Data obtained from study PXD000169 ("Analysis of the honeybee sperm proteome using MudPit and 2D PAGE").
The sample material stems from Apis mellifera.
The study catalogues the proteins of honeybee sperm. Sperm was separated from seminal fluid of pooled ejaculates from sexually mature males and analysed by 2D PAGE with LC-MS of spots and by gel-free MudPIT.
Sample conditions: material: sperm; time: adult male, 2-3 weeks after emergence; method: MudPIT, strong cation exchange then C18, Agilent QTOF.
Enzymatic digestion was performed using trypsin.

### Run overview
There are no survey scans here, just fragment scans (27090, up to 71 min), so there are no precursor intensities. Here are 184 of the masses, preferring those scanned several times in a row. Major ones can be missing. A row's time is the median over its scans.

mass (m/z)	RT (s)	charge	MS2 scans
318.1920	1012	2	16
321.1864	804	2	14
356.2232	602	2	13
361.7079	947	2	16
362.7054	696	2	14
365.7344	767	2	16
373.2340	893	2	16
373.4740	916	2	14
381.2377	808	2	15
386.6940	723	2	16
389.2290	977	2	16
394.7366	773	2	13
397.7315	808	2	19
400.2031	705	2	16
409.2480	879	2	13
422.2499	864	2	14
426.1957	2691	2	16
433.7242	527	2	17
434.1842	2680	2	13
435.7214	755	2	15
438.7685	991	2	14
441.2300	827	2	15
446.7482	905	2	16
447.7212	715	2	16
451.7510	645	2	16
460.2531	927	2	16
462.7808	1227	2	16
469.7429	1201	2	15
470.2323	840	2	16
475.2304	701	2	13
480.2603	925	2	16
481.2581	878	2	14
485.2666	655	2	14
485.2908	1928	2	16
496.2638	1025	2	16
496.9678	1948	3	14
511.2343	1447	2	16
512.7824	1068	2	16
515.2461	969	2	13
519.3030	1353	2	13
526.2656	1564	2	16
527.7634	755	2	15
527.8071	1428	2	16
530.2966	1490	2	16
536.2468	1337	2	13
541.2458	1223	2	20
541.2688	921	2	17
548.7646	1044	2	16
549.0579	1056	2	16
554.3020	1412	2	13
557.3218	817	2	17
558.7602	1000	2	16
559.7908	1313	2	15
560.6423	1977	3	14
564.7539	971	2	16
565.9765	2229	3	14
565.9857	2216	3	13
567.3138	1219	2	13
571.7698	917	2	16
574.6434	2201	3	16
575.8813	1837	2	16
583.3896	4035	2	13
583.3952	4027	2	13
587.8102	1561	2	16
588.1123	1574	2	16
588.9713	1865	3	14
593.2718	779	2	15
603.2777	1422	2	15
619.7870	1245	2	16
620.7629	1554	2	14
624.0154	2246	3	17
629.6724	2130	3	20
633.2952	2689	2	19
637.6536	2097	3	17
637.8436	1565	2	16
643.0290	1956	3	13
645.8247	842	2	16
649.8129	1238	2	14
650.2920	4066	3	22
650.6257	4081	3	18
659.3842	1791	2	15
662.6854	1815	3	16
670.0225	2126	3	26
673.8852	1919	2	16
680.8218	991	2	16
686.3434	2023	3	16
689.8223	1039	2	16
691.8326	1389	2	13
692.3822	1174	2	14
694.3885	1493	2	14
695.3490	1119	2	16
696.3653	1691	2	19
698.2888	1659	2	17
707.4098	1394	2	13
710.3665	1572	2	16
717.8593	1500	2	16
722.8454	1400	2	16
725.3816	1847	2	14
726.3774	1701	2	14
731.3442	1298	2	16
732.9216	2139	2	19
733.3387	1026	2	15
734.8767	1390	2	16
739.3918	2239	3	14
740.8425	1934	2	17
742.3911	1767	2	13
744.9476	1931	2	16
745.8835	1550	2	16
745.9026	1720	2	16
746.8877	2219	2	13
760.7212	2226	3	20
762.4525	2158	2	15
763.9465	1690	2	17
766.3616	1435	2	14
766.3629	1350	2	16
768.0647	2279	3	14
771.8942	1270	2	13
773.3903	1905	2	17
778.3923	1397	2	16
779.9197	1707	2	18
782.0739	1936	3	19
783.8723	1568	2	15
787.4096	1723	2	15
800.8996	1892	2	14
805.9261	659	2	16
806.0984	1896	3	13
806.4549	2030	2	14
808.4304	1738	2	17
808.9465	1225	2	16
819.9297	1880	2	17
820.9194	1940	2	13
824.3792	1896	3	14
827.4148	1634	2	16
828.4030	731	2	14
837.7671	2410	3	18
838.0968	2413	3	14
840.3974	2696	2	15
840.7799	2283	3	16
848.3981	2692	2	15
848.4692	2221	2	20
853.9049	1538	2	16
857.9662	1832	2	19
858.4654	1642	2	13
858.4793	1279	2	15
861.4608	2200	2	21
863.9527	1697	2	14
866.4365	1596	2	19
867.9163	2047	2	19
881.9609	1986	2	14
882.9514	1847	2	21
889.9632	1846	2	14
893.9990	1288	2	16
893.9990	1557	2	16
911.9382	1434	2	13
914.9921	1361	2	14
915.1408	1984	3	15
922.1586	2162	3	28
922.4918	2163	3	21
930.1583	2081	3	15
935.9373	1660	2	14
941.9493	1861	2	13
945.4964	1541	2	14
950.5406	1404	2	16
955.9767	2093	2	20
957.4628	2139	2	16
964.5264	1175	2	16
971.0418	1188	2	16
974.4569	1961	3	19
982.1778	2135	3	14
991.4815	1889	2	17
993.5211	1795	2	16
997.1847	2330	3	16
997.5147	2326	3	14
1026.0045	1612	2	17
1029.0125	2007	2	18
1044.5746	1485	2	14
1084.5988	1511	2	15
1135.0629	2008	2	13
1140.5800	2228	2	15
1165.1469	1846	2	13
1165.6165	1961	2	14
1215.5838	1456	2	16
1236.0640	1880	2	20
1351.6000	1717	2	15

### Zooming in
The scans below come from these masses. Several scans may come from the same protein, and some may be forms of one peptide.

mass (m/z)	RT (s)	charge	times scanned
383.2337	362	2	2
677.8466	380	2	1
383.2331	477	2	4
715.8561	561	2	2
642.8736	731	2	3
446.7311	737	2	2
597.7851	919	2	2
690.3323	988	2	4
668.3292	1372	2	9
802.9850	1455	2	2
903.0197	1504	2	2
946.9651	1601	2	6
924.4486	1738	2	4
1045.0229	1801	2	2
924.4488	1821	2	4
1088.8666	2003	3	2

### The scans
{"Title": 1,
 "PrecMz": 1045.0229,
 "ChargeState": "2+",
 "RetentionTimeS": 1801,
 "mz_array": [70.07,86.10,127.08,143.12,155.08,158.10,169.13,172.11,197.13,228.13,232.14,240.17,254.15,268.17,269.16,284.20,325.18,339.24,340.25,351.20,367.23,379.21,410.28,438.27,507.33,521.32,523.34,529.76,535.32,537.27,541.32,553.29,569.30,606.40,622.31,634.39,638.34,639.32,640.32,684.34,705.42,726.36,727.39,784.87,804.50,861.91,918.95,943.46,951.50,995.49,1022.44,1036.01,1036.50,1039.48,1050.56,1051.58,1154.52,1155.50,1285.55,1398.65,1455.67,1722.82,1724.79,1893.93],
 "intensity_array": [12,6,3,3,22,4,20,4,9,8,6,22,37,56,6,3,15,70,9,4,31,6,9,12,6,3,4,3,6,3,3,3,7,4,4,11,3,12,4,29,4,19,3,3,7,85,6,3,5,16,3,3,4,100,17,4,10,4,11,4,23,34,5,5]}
Best hit: VPGLPGLGLMDPSESPYFGR
Match probability: 99%
Peaks accounted for: 232.14 y2; 379.21 y3; 639.32 y5; 726.36 y6; 1039.48 y9; 1154.52 y10; 1285.55 y11; 1398.65 y12; 1455.67 y13; 784.87 y14 2+; 1722.82 y16; 861.91 y16 2+; 995.49 y19 2+; 197.13 b2; 254.15 b3; 367.23 b4; 521.32 b6; 634.39 b7; 804.50 b9; 1050.56 b11; 622.31 y5-NH3; 1022.44 y9-NH3; 169.13 a2; 339.24 a4; 606.40 a7; 1036.01 parent-H2O 2+; 1036.50 parent-NH3 2+; 155.08 PG internal; 228.13 GLG internal; 268.17 PGL internal; 284.20 LGL internal; 325.18 GLPG internal; 438.27 PGLGL internal; 535.32 PGLPGL internal; 569.30 PGLGLM internal; 70.07 imm(P); 86.10 imm(L/I); 640.32 y5 13C; 1051.58 b11 13C; 1155.50 y10 13C

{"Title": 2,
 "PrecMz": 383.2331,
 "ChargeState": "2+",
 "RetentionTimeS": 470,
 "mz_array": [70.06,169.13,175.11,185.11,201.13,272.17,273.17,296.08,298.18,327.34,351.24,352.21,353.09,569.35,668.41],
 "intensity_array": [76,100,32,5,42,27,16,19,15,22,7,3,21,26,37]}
Best hit: PVTVPPR
Match probability: 99%
Peaks accounted for: 272.17 y2; 569.35 y5; 668.41 y6; 298.18 b3; 169.13 a2; 201.13 VT internal; 70.06 imm(P)

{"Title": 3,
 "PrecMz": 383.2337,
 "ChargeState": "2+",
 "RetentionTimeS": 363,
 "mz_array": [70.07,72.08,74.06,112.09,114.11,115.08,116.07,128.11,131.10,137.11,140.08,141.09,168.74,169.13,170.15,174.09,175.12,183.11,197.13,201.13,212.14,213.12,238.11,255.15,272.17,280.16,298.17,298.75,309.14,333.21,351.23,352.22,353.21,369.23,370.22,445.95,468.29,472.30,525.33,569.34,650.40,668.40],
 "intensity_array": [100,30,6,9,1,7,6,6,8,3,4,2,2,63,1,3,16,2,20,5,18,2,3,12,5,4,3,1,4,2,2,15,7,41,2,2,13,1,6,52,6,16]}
The same precursor as scan 2, but 2 min earlier. Shared peaks include scan 2's y2, y5 and y6.
Best hit: PVTVPPR
Match probability: 99%
Peaks accounted for: 175.12 y1; 272.17 y2; 369.23 y3; 468.29 y4; 569.34 y5; 668.40 y6; 197.13 b2; 298.17 b3; 255.15 y2-NH3; 650.40 y6-H2O; 280.16 b3-H2O; 169.13 a2; 70.07 imm(P); 72.08 imm(V); 74.06 imm(T); 112.09 imm(R-NH3); 370.22 y3 13C

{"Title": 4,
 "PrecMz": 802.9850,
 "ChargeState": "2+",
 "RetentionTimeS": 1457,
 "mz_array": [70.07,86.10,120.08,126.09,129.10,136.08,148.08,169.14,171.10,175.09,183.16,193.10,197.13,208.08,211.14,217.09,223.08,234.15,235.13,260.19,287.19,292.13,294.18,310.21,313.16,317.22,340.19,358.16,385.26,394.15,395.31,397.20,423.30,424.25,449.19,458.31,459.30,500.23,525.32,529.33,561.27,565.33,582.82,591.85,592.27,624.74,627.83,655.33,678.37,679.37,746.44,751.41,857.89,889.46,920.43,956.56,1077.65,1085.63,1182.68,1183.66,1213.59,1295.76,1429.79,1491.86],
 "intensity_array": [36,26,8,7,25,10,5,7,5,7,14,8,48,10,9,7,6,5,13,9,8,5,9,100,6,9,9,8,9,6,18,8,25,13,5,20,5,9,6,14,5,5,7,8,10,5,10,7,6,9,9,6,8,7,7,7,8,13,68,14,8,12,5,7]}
Best hit: IPVLPEGGLTVAPTLK
Match probability: 99%
Peaks accounted for: 260.19 y2; 458.31 y4; 529.33 y5; 956.56 y10; 1085.63 y11; 1182.68 y12; 591.85 y12 2+; 1295.76 y13; 1491.86 y15; 746.44 y15 2+; 211.14 b2; 310.21 b3; 423.30 b4; 129.10 y1-H2O; 582.82 y12-H2O 2+; 395.31 a4; 169.14 PV-CO internal; 197.13 PV internal; 397.20 LPEG internal; 70.07 imm(P); 86.10 imm(L/I); 1183.66 y12 13C

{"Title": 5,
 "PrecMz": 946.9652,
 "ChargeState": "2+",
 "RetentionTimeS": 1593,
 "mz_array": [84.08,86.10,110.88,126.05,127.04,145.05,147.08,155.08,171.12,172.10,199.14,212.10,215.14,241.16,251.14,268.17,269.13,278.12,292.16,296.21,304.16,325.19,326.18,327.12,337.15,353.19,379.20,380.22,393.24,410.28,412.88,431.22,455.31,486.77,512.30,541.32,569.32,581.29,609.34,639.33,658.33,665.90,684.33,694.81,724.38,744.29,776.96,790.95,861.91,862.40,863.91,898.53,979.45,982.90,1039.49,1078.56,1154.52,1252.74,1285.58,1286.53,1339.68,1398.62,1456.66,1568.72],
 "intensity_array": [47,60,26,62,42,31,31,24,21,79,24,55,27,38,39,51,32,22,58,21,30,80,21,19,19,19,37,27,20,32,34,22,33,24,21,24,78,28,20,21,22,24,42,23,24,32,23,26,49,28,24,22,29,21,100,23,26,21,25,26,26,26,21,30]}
Compared with scan 1, this peptide measures about 196.12 Da lighter. Shared peaks include scan 1's y3, y5, y9, y10 and y16 2+.
Best hit: GLPGLGLMDPSESPYFGR
Match probability: 99%
Peaks accounted for: 379.20 y3; 639.33 y5; 1039.49 y9; 1154.52 y10; 1285.58 y11; 1398.62 y12; 1568.72 y14; 861.91 y16 2+; 268.17 b3; 325.19 b4; 569.32 PGLGLM internal; 86.10 imm(L/I); 862.40 y16 2+ 13C

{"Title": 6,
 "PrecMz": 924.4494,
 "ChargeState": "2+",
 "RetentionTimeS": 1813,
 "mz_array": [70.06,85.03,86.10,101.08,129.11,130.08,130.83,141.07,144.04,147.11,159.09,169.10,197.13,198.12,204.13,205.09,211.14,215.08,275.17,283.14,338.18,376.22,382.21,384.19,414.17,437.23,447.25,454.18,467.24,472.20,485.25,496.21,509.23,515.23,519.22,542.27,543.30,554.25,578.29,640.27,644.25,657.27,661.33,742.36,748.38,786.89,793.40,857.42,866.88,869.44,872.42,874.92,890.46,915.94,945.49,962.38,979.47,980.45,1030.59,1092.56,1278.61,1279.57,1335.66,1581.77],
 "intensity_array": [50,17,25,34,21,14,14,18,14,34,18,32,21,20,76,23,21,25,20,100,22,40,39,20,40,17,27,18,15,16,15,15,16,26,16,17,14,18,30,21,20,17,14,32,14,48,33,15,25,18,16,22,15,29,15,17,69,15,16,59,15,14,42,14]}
Best hit: VPANMGWLWNTMATAGK
Match probability: 99%
Peaks accounted for: 147.11 y1; 204.13 y2; 275.17 y3; 376.22 y4; 447.25 y5; 578.29 y6; 793.40 y8; 979.47 y9; 1092.56 y10; 1278.61 y11; 1335.66 y12; 874.92 y16 2+; 197.13 b2; 382.21 b4; 869.44 b8; 130.08 y1-NH3; 661.33 y7-H2O; 496.21 b5-NH3; 915.94 parent-NH3 2+; 169.10 PA internal; 283.14 PAN internal; 70.06 imm(P); 86.10 imm(L/I); 159.09 imm(W)

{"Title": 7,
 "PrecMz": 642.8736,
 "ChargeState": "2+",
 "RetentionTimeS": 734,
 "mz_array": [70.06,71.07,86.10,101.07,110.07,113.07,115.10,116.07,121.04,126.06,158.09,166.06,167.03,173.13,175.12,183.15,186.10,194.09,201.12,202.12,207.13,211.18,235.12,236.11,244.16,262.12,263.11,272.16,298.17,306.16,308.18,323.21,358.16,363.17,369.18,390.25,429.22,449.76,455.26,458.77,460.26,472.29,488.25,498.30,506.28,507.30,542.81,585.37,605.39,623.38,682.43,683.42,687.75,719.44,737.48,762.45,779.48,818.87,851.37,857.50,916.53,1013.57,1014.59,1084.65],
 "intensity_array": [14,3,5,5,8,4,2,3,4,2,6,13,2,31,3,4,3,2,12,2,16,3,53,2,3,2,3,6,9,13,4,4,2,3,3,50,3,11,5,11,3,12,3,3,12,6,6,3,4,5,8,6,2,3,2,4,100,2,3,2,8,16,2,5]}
Best hit: TVAPHPPIPISR
Match probability: 99%
Peaks accounted for: 175.12 y1; 472.29 y4; 585.37 y5; 682.43 y6; 779.48 y7; 390.25 y7 2+; 916.53 y8; 458.77 y8 2+; 1013.57 y9; 507.30 y9 2+; 1084.65 y10; 542.81 y10 2+; 201.12 b2; 272.16 b3; 506.28 b5; 158.09 y1-NH3; 455.26 y4-NH3; 762.45 y7-NH3; 449.76 y8-H2O 2+; 498.30 y9-H2O 2+; 488.25 b5-H2O; 173.13 a2; 244.16 a3; 207.13 PH-CO internal; 235.12 PH internal; 298.17 PIS internal; 306.16 APH internal; 429.22 PHPP internal; 70.06 imm(P); 86.10 imm(L/I); 110.07 imm(H); 683.42 y6 13C; 1014.59 y9 13C

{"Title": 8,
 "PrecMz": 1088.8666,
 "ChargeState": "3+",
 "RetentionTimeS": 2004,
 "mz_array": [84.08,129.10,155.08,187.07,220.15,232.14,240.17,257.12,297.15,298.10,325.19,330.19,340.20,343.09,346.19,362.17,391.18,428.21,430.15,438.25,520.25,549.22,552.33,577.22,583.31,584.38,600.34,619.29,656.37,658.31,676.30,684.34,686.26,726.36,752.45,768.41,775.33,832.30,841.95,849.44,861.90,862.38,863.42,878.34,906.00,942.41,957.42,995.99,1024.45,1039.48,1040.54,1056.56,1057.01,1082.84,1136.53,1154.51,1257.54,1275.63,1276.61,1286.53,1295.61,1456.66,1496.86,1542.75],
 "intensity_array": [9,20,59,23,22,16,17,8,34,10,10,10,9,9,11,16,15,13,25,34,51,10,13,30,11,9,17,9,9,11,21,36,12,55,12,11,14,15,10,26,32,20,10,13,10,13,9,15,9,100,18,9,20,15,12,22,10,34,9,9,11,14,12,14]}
Against scan 1, the neutral mass is about 1175.55 Da heavier. Recurring here: that scan's y2, y6, y9, y10 and y16 2+. Moved by the same mass: scan 1's b4 to 1542.75 (b15 here).
Best hit: DAQDFVDSIGKVPGLPGLGLMDPSESPYFGR
Match probability: 90%
Peaks accounted for: 232.14 y2; 726.36 y6; 428.21 y7 2+; 942.41 y8; 1039.48 y9; 520.25 y9 2+; 1154.51 y10; 861.90 y16 2+; 187.07 b2; 430.15 b4; 577.22 b5; 676.30 b6; 878.34 b8; 1275.63 b12; 1542.75 b15; 362.17 y3-NH3; 1136.53 y10-H2O; 298.10 b3-NH3; 658.31 b6-H2O; 549.22 a5; 1082.84 parent-H2O 3+; 155.08 PG internal; 325.19 GLPG internal

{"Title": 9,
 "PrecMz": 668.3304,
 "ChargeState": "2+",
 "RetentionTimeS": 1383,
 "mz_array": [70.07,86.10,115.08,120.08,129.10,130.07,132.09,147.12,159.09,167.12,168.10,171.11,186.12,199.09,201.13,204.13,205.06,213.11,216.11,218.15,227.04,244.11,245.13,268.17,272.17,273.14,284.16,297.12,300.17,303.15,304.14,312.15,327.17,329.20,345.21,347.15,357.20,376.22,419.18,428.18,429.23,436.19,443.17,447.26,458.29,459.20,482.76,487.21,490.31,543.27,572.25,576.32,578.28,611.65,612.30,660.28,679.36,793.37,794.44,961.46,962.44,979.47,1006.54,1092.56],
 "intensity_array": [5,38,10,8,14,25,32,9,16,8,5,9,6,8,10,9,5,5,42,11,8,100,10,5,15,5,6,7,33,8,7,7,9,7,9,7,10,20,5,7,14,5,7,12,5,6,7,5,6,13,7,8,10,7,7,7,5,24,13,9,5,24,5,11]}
Relative to scan 6, the neutral mass is about 512.24 Da lighter. Recurring here: scan 6's y1, y2, y4, y5, y6, y9 and y10. Moved by the same mass: scan 6's b8 to 357.20 (b3 here).
Best hit: GWLWNTMATAGK
Match probability: 99%
Peaks accounted for: 147.12 y1; 204.13 y2; 376.22 y4; 447.26 y5; 578.28 y6; 679.36 y7; 793.37 y8; 979.47 y9; 1092.56 y10; 244.11 b2; 357.20 b3; 543.27 b4; 129.10 y1-H2O; 186.12 y2-H2O; 961.46 y9-H2O; 962.44 y9-NH3; 216.11 a2; 329.20 a3; 300.17 WL internal; 86.10 imm(L/I); 159.09 imm(W)

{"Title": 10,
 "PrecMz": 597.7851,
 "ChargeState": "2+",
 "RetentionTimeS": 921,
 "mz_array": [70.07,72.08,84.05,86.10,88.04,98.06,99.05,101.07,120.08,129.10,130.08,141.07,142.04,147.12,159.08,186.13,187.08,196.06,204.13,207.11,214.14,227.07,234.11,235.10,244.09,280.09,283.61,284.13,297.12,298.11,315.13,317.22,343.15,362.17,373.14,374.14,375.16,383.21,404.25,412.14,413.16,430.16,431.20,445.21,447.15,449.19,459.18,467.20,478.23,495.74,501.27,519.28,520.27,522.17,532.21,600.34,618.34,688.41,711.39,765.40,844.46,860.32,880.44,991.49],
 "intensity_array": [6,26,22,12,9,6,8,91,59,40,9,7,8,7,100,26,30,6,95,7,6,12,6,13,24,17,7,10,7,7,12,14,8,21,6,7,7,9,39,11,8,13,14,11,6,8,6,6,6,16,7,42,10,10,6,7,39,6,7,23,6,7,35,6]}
Best hit: DAQDFVDSIGK
Match probability: 99%
Peaks accounted for: 204.13 y2; 317.22 y3; 404.25 y4; 519.28 y5; 618.34 y6; 765.40 y7; 383.21 y7 2+; 880.44 y8; 315.13 b3; 430.16 b4; 129.10 y1-H2O; 130.08 y1-NH3; 501.27 y5-H2O; 600.34 y6-H2O; 991.49 y9-NH3; 495.74 y9-H2O 2+; 297.12 b3-H2O; 412.14 b4-H2O; 860.32 b8-H2O; 88.04 a1; 159.08 a2; 244.09 QD internal; 362.17 DFV internal; 72.08 imm(V); 84.05 imm(Q-NH3); 86.10 imm(L/I); 101.07 imm(Q); 120.08 imm(F)

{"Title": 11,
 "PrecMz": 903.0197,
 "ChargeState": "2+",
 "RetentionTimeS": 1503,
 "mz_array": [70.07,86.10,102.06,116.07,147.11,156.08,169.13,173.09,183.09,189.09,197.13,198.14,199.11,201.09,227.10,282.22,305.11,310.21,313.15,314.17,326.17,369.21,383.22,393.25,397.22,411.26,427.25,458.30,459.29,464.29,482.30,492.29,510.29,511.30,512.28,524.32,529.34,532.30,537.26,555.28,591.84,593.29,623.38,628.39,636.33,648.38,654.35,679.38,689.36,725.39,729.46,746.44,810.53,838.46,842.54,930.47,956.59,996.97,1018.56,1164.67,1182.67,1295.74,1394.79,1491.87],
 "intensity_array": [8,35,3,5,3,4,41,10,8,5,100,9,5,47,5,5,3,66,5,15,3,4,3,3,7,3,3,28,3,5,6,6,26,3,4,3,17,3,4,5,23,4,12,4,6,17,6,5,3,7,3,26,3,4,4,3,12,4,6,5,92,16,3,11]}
Compared with scan 4, the neutral mass is about 200.07 Da heavier. The peaks in common include that scan's y4, y5, y12, y12 2+, y13, y15 and y15 2+. Moved by the same mass: that scan's b3 to 510.29 (b5 here).
Best hit: EAIPVLPEGGLTVAPTLK
Match probability: 99%
Peaks accounted for: 147.11 y1; 458.30 y4; 529.34 y5; 628.39 y6; 729.46 y7; 842.54 y8; 956.59 y10; 1182.67 y12; 591.84 y12 2+; 1295.74 y13; 648.38 y13 2+; 1394.79 y14; 1491.87 y15; 746.44 y15 2+; 201.09 b2; 314.17 b3; 510.29 b5; 623.38 b6; 511.30 y5-H2O; 1164.67 y12-H2O; 492.29 b5-H2O; 102.06 a1; 173.09 a2; 482.30 a5; 169.13 PV-CO internal; 197.13 PV internal; 199.11 PT internal; 227.10 PE internal; 310.21 IPV internal; 369.21 TVAP internal; 555.28 PEGGLT internal; 70.07 imm(P); 86.10 imm(L/I); 459.29 y4 13C

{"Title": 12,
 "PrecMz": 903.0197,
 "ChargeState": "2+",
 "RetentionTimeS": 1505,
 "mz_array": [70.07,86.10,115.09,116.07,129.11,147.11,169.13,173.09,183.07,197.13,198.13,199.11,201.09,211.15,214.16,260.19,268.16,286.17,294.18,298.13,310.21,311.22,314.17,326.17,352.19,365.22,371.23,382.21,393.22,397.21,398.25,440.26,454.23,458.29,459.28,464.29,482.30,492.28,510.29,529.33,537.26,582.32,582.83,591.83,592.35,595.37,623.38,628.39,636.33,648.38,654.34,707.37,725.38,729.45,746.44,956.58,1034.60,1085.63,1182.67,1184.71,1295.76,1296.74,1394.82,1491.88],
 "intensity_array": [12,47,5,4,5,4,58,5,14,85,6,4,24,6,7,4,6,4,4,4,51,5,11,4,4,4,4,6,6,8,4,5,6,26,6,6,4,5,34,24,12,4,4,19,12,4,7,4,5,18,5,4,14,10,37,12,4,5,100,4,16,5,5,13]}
The same precursor as scan 11 and at about the same time. Recurring here: scan 11's y7, y10, y12, y12 2+, y13, y13 2+, y15 and y15 2+.
Best hit: EAIPVLPEGGLTVAPTLK
Match probability: 99%
Peaks accounted for: 147.11 y1; 260.19 y2; 458.29 y4; 529.33 y5; 628.39 y6; 729.45 y7; 956.58 y10; 1085.63 y11; 1182.67 y12; 591.83 y12 2+; 1295.76 y13; 648.38 y13 2+; 1394.82 y14; 1491.88 y15; 746.44 y15 2+; 201.09 b2; 314.17 b3; 510.29 b5; 623.38 b6; 129.11 y1-H2O; 582.83 y12-H2O 2+; 183.07 b2-H2O; 393.22 b4-H2O; 492.28 b5-H2O; 173.09 a2; 286.17 a3; 482.30 a5; 169.13 PV-CO internal; 197.13 PV internal; 211.15 IP internal; 268.16 VAP internal; 310.21 IPV internal; 371.23 GLTV internal; 397.21 LPEG internal; 454.23 PEGGL internal; 70.07 imm(P); 86.10 imm(L/I); 311.22 IPV internal 13C

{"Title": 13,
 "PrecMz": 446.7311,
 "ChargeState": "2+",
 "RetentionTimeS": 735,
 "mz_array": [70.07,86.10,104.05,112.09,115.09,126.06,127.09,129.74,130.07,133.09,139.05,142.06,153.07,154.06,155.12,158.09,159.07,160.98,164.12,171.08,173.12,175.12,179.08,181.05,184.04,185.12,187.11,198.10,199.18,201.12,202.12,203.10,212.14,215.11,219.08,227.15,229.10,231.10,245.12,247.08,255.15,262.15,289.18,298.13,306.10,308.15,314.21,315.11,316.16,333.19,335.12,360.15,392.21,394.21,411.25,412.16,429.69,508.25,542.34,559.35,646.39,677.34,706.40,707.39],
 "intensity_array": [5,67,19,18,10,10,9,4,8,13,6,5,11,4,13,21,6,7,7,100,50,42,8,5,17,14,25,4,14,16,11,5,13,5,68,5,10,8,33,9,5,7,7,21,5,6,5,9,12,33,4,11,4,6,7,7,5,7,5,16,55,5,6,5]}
Best hit: DMSLIASR
Match probability: 99%
Peaks accounted for: 175.12 y1; 262.15 y2; 333.19 y3; 559.35 y5; 646.39 y6; 247.08 b2; 158.09 y1-NH3; 245.12 y2-NH3; 316.16 y3-NH3; 542.34 y5-NH3; 219.08 a2; 306.10 a3; 159.07 AS internal; 201.12 SL internal; 314.21 SLI internal; 86.10 imm(L/I); 104.05 imm(M); 112.09 imm(R-NH3)

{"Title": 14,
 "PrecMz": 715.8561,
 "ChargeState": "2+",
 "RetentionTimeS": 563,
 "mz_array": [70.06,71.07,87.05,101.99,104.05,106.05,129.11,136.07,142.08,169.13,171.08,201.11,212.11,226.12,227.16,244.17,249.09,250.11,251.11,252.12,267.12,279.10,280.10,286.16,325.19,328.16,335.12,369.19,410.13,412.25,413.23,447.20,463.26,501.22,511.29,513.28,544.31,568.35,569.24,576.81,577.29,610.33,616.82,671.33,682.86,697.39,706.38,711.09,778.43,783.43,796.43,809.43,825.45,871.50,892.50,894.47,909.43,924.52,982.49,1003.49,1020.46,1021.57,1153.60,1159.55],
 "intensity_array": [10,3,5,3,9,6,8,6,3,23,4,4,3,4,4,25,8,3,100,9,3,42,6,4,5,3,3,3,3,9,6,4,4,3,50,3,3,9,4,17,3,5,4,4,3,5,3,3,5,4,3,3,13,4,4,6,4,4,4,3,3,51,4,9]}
Best hit: DYMPVQERPAPK
Match probability: 99%
Peaks accounted for: 244.17 y2; 412.25 y4; 568.35 y5; 697.39 y6; 825.45 y7; 413.23 y7 2+; 924.52 y8; 1021.57 y9; 511.29 y9 2+; 576.81 y10 2+; 279.10 b2; 410.13 b3; 129.11 y1-H2O; 501.22 b8-H2O 2+; 251.11 a2; 325.19 RPA internal; 328.16 MPV internal; 513.28 VQER internal; 610.33 PVQER internal; 70.06 imm(P); 104.05 imm(M); 136.07 imm(Y); 280.10 b2 13C

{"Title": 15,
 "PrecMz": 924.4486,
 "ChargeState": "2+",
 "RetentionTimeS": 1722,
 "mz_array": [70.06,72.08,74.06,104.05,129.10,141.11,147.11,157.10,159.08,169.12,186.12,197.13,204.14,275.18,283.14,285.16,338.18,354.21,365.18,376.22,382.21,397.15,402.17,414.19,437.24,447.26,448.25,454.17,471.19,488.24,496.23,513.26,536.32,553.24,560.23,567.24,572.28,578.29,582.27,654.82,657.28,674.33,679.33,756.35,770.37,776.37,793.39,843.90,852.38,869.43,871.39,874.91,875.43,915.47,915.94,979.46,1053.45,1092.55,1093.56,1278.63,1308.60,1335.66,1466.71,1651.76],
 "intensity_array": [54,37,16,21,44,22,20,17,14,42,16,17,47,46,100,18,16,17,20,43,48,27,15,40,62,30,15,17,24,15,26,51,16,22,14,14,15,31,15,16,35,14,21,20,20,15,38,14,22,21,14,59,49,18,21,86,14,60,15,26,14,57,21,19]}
Same precursor as scan 6, but 2 min earlier. Recurring here: that scan's y5, y6, y8, y9, y10, y11, y12 and y16 2+.
Best hit: VPANMGWLWNTMATAGK
Match probability: 99%
Peaks accounted for: 147.11 y1; 204.14 y2; 275.18 y3; 376.22 y4; 447.26 y5; 578.29 y6; 679.33 y7; 793.39 y8; 979.46 y9; 1092.55 y10; 1278.63 y11; 1335.66 y12; 1466.71 y13; 1651.76 y15; 874.91 y16 2+; 197.13 b2; 382.21 b4; 513.26 b5; 756.35 b7; 869.43 b8; 129.10 y1-H2O; 186.12 y2-H2O; 776.37 y8-NH3; 365.18 b4-NH3; 496.23 b5-NH3; 553.24 b6-NH3; 852.38 b8-NH3; 354.21 a4; 915.47 parent-H2O 2+; 915.94 parent-NH3 2+; 283.14 PAN internal; 402.17 WNT internal; 488.24 MGWL internal; 657.28 PANMGW internal; 70.06 imm(P); 72.08 imm(V); 74.06 imm(T); 104.05 imm(M); 1093.56 y10 13C

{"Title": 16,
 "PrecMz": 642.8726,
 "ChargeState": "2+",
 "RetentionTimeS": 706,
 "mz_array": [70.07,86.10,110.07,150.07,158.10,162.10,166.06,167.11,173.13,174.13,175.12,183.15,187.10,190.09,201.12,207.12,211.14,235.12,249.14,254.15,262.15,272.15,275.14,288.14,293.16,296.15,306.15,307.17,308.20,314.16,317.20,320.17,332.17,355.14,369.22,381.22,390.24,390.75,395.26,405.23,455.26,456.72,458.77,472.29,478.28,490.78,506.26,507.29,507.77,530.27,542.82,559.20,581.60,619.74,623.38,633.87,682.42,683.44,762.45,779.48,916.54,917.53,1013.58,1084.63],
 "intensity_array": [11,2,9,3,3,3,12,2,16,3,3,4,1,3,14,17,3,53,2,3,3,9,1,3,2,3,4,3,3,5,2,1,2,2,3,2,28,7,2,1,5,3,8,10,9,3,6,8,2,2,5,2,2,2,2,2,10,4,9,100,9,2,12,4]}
Same precursor as scan 7 and at about the same time. Shared peaks include scan 7's y6, y7, y7 2+, y8, y8 2+, y9, y9 2+ and y10 2+.
Best hit: TVAPHPPIPISR
Match probability: 99%
Peaks accounted for: 175.12 y1; 262.15 y2; 472.29 y4; 682.42 y6; 779.48 y7; 390.24 y7 2+; 916.54 y8; 458.77 y8 2+; 1013.58 y9; 507.29 y9 2+; 1084.63 y10; 542.82 y10 2+; 201.12 b2; 369.22 b4; 506.26 b5; 158.10 y1-NH3; 455.26 y4-NH3; 762.45 y7-NH3; 381.22 y7-H2O 2+; 254.15 b3-H2O; 293.16 b6-H2O 2+; 173.13 a2; 478.28 a5; 633.87 parent-H2O 2+; 183.15 PI-CO internal; 207.12 PH-CO internal; 211.14 PI internal; 235.12 PH internal; 306.15 APH internal; 308.20 PPI internal; 332.17 PHP internal; 70.07 imm(P); 110.07 imm(H); 174.13 a2 13C; 390.75 y7 2+ 13C; 917.53 y8 13C

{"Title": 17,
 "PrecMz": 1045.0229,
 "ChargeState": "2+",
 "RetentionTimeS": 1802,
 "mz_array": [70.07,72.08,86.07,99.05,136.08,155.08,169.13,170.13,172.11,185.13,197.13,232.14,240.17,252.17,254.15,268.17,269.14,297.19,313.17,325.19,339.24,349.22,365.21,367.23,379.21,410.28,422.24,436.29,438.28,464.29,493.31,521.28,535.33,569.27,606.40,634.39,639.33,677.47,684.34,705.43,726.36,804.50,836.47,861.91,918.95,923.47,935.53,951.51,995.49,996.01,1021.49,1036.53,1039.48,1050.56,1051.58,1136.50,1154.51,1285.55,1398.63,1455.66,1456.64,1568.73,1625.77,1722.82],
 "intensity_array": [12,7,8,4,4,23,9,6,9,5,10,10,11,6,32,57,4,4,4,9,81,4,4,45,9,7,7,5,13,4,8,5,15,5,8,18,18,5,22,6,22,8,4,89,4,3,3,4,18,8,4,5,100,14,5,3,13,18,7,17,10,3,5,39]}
The same precursor as scan 1 and at about the same time. The peaks in common include scan 1's y9, y10, y11, y12, y13, y16, y16 2+ and y19 2+.
Best hit: VPGLPGLGLMDPSESPYFGR
Match probability: 99%
Peaks accounted for: 232.14 y2; 379.21 y3; 639.33 y5; 726.36 y6; 1039.48 y9; 1154.51 y10; 1285.55 y11; 1398.63 y12; 1455.66 y13; 1568.73 y14; 1625.77 y15; 1722.82 y16; 861.91 y16 2+; 995.49 y19 2+; 197.13 b2; 254.15 b3; 367.23 b4; 464.29 b5; 634.39 b7; 804.50 b9; 935.53 b10; 1050.56 b11; 1021.49 y9-H2O; 1136.50 y10-H2O; 349.22 b4-H2O; 169.13 a2; 339.24 a4; 436.29 a5; 606.40 a7; 1036.53 parent-NH3 2+; 155.08 PG internal; 268.17 PGL internal; 325.19 GLPG internal; 422.24 PGLPG internal; 438.28 PGLGL internal; 535.33 PGLPGL internal; 70.07 imm(P); 72.08 imm(V); 136.08 imm(Y); 996.01 y19 2+ 13C; 1051.58 b11 13C; 1456.64 y13 13C

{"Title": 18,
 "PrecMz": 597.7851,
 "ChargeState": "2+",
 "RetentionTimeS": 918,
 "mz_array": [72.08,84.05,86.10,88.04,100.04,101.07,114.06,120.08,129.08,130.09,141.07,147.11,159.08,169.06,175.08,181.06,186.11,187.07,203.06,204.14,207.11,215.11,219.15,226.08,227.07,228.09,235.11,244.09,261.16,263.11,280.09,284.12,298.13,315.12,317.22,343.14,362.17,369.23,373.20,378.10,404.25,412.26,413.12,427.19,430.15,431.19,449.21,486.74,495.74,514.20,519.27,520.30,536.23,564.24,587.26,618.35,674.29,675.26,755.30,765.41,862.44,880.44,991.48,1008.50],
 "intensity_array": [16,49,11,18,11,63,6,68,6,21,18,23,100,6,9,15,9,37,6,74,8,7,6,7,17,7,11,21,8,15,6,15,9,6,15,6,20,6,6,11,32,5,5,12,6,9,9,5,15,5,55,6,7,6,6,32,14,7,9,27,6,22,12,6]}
The same precursor as scan 10 and at about the same time. Recurring here: that scan's b4, y2, y3, y4, y5, y6, y7 and y8.
Best hit: DAQDFVDSIGK
Match probability: 99%
Peaks accounted for: 147.11 y1; 204.14 y2; 317.22 y3; 404.25 y4; 519.27 y5; 618.35 y6; 765.41 y7; 880.44 y8; 1008.50 y9; 187.07 b2; 315.12 b3; 430.15 b4; 130.09 y1-NH3; 862.44 y8-H2O; 991.48 y9-NH3; 495.74 y9-H2O 2+; 169.06 b2-H2O; 413.12 b4-NH3; 88.04 a1; 159.08 a2; 203.06 DS internal; 235.11 DF-CO internal; 244.09 QD internal; 263.11 DF internal; 362.17 DFV internal; 72.08 imm(V); 86.10 imm(L/I); 101.07 imm(Q); 120.08 imm(F)

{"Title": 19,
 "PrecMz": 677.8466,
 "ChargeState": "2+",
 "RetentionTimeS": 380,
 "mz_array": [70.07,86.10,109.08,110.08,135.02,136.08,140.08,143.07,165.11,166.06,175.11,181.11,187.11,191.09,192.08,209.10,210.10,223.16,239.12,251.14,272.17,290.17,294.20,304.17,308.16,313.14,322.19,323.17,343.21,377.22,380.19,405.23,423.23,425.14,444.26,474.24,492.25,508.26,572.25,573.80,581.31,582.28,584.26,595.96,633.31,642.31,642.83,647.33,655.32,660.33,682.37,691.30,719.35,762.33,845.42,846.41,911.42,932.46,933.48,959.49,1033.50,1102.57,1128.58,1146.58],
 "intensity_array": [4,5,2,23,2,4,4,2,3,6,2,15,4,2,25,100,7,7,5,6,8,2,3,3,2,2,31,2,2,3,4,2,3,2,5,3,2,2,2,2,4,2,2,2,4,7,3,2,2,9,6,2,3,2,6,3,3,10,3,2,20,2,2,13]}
Best hit: AHLTSYTHTAPR
Match probability: 99%
Peaks accounted for: 272.17 y2; 343.21 y3; 444.26 y4; 581.31 y5; 682.37 y6; 845.42 y7; 932.46 y8; 1033.50 y9; 1146.58 y10; 573.80 y10 2+; 642.31 y11 2+; 209.10 b2; 322.19 b3; 423.23 b4; 911.42 b8; 508.26 y9-H2O 2+; 1128.58 y10-H2O; 633.31 y11-H2O 2+; 191.09 b2-H2O; 304.17 b3-H2O; 405.23 b4-H2O; 492.25 b5-H2O; 655.32 b6-H2O; 181.11 a2; 294.20 a3; 239.12 TH internal; 70.07 imm(P); 210.10 b2 13C; 846.41 y7 13C; 933.48 y8 13C

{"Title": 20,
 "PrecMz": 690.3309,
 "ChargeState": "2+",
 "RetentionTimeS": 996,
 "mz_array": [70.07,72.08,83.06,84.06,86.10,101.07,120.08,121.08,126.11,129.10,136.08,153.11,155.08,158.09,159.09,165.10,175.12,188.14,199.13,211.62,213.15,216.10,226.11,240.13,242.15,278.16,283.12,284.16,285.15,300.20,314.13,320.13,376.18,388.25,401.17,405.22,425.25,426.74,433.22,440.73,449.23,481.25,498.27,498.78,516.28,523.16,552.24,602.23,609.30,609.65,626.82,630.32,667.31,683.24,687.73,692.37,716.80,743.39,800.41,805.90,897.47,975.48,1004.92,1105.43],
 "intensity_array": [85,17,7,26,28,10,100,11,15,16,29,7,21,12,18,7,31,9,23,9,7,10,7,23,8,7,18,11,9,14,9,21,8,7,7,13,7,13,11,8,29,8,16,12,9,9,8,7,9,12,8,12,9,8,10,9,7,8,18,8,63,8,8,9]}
Best hit: GDFYPGINFGHR
Match probability: 99%
Peaks accounted for: 175.12 y1; 516.28 y4; 630.32 y5; 743.39 y6; 800.41 y7; 897.47 y8; 449.23 y8 2+; 320.13 b3; 158.09 y1-NH3; 440.73 y8-NH3 2+; 155.08 PG internal; 70.07 imm(P); 86.10 imm(L/I); 120.08 imm(F); 136.08 imm(Y); 121.08 imm(F) 13C

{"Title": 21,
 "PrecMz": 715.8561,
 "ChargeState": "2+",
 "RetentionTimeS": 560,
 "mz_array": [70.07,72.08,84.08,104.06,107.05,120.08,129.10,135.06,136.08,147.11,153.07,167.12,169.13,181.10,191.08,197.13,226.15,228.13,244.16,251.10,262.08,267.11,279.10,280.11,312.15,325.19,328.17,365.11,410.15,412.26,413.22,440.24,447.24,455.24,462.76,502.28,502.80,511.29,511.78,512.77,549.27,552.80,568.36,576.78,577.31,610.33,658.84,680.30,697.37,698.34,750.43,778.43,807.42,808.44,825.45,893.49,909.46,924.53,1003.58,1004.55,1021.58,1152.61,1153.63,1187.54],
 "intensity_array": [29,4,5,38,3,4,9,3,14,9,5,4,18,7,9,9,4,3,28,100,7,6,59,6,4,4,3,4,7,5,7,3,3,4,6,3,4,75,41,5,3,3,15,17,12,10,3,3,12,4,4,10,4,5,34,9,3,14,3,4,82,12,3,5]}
The same precursor as scan 14 and at about the same time. The peaks in common include that scan's y2, y4, y5, y7, y7 2+, y8, y9 and y9 2+.
Best hit: DYMPVQERPAPK
Match probability: 99%
Peaks accounted for: 147.11 y1; 244.16 y2; 412.26 y4; 568.36 y5; 825.45 y7; 413.22 y7 2+; 924.53 y8; 462.76 y8 2+; 1021.58 y9; 511.29 y9 2+; 1152.61 y10; 279.10 b2; 1187.54 b10; 129.10 y1-H2O; 226.15 y2-H2O; 807.42 y7-H2O; 808.44 y7-NH3; 1003.58 y9-H2O; 1004.55 y9-NH3; 502.28 y9-H2O 2+; 251.10 a2; 169.13 PV-CO internal; 197.13 PV internal; 228.13 VQ internal; 325.19 PVQ internal; 610.33 PVQER internal; 70.07 imm(P); 72.08 imm(V); 84.08 imm(K-NH3); 104.06 imm(M); 136.08 imm(Y); 1153.63 y10 13C

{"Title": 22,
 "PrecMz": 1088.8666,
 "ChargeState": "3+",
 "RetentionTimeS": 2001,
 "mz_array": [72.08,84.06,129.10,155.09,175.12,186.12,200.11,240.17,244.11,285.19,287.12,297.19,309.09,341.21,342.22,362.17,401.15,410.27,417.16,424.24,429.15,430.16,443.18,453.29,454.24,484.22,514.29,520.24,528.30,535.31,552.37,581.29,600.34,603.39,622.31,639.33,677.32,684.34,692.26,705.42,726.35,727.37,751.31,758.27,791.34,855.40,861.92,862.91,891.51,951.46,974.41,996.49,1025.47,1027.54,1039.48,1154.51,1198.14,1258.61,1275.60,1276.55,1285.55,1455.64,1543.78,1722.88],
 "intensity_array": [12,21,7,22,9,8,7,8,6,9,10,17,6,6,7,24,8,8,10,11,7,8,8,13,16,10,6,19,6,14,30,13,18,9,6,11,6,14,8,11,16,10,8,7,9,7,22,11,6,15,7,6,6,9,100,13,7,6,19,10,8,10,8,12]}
Same precursor as scan 8 and at about the same time. The peaks in common include that scan's b4, y9, y9 2+, y10 and y16 2+.
Best hit: DAQDFVDSIGKVPGLPGLGLMDPSESPYFGR
Match probability: 90%
Peaks accounted for: 175.12 y1; 639.33 y5; 726.35 y6; 855.40 y7; 1039.48 y9; 520.24 y9 2+; 1154.51 y10; 1285.55 y11; 1455.64 y13; 1722.88 y16; 861.92 y16 2+; 430.16 b4; 791.34 b7; 1275.60 b12; 362.17 y3-NH3; 622.31 y5-NH3; 974.41 b9-NH3; 1258.61 b12-NH3; 287.12 a3; 186.12 GK internal; 285.19 GKV internal

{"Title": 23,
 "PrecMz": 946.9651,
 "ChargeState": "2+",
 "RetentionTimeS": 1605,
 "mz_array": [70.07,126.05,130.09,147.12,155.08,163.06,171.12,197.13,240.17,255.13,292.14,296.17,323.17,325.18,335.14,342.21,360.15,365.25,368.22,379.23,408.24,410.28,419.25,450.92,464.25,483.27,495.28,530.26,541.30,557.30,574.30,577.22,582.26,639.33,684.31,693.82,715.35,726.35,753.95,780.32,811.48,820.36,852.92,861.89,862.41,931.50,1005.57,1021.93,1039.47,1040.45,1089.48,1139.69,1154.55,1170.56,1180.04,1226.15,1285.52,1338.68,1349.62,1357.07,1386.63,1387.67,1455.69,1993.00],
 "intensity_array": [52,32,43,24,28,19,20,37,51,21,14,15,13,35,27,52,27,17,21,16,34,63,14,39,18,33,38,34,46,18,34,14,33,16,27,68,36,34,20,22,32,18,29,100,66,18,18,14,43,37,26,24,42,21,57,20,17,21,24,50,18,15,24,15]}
The same precursor as scan 5 and at about the same time. Shared peaks include scan 5's b4, y5 and y9.
Best hit: GLPGLGLMDPSESPYFGR
Match probability: 99%
Peaks accounted for: 639.33 y5; 726.35 y6; 1039.47 y9; 1285.52 y11; 1455.69 y13; 861.89 y16 2+; 325.18 b4; 495.28 b6; 852.92 y16-H2O 2+; 240.17 a3; 360.15 LMD internal

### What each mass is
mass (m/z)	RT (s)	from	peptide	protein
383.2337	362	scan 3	PVTVPPR	Uncharacterized protein LOC107964493 (A0A7M7IG91)
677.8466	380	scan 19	AHLTSYTHTAPR	Uncharacterized protein LOC107964493 (A0A7M7IG91)
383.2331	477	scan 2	PVTVPPR	Uncharacterized protein LOC107964493 (A0A7M7IG91)
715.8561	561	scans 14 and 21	DYMPVQERPAPK	Uncharacterized protein LOC107964493 (A0A7M7IG91)
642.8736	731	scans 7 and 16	TVAPHPPIPISR	Uncharacterized protein LOC107964493 (A0A7M7IG91)
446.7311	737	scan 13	DMSLIASR	Uncharacterized protein LOC107964493 (A0A7M7IG91)
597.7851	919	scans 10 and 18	DAQDFVDSIGK	Uncharacterized protein LOC107964493 (A0A7M7IG91)
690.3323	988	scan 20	GDFYPGINFGHR	Uncharacterized protein LOC107964493 (A0A7M7IG91)
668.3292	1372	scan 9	GWLWNTMATAGK	Uncharacterized protein LOC107964493 (A0A7M7IG91)
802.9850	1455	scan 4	IPVLPEGGLTVAPTLK	Uncharacterized protein LOC107964493 (A0A7M7IG91)
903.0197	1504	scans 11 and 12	EAIPVLPEGGLTVAPTLK	Uncharacterized protein LOC107964493 (A0A7M7IG91)
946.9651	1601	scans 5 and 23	GLPGLGLMDPSESPYFGR	Uncharacterized protein LOC107964493 (A0A7M7IG91)
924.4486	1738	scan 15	VPANMGWLWNTMATAGK	Uncharacterized protein LOC107964493 (A0A7M7IG91)
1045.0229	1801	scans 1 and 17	VPGLPGLGLMDPSESPYFGR	Uncharacterized protein LOC107964493 (A0A7M7IG91)
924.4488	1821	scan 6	VPANMGWLWNTMATAGK	Uncharacterized protein LOC107964493 (A0A7M7IG91)
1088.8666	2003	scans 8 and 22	DAQDFVDSIGKVPGLPGLGLMDPSESPYFGR	Uncharacterized protein LOC107964493 (A0A7M7IG91)

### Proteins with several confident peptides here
- Scans 1, 2, 3, 4, 5, 6, 7, 8, 9, 10, 11, 12, 13, 14, 15, 16, 17, 18, 19, 20, 21, 22 and 23: 14 peptides of Uncharacterized protein LOC107964493 (LOC107964493, A0A7M7IG91). These scans cover residues 492-522, 527-538, 570-588, 594-611, 714-721, 746-757, 767-778 and 787-803 of its 1043 residues.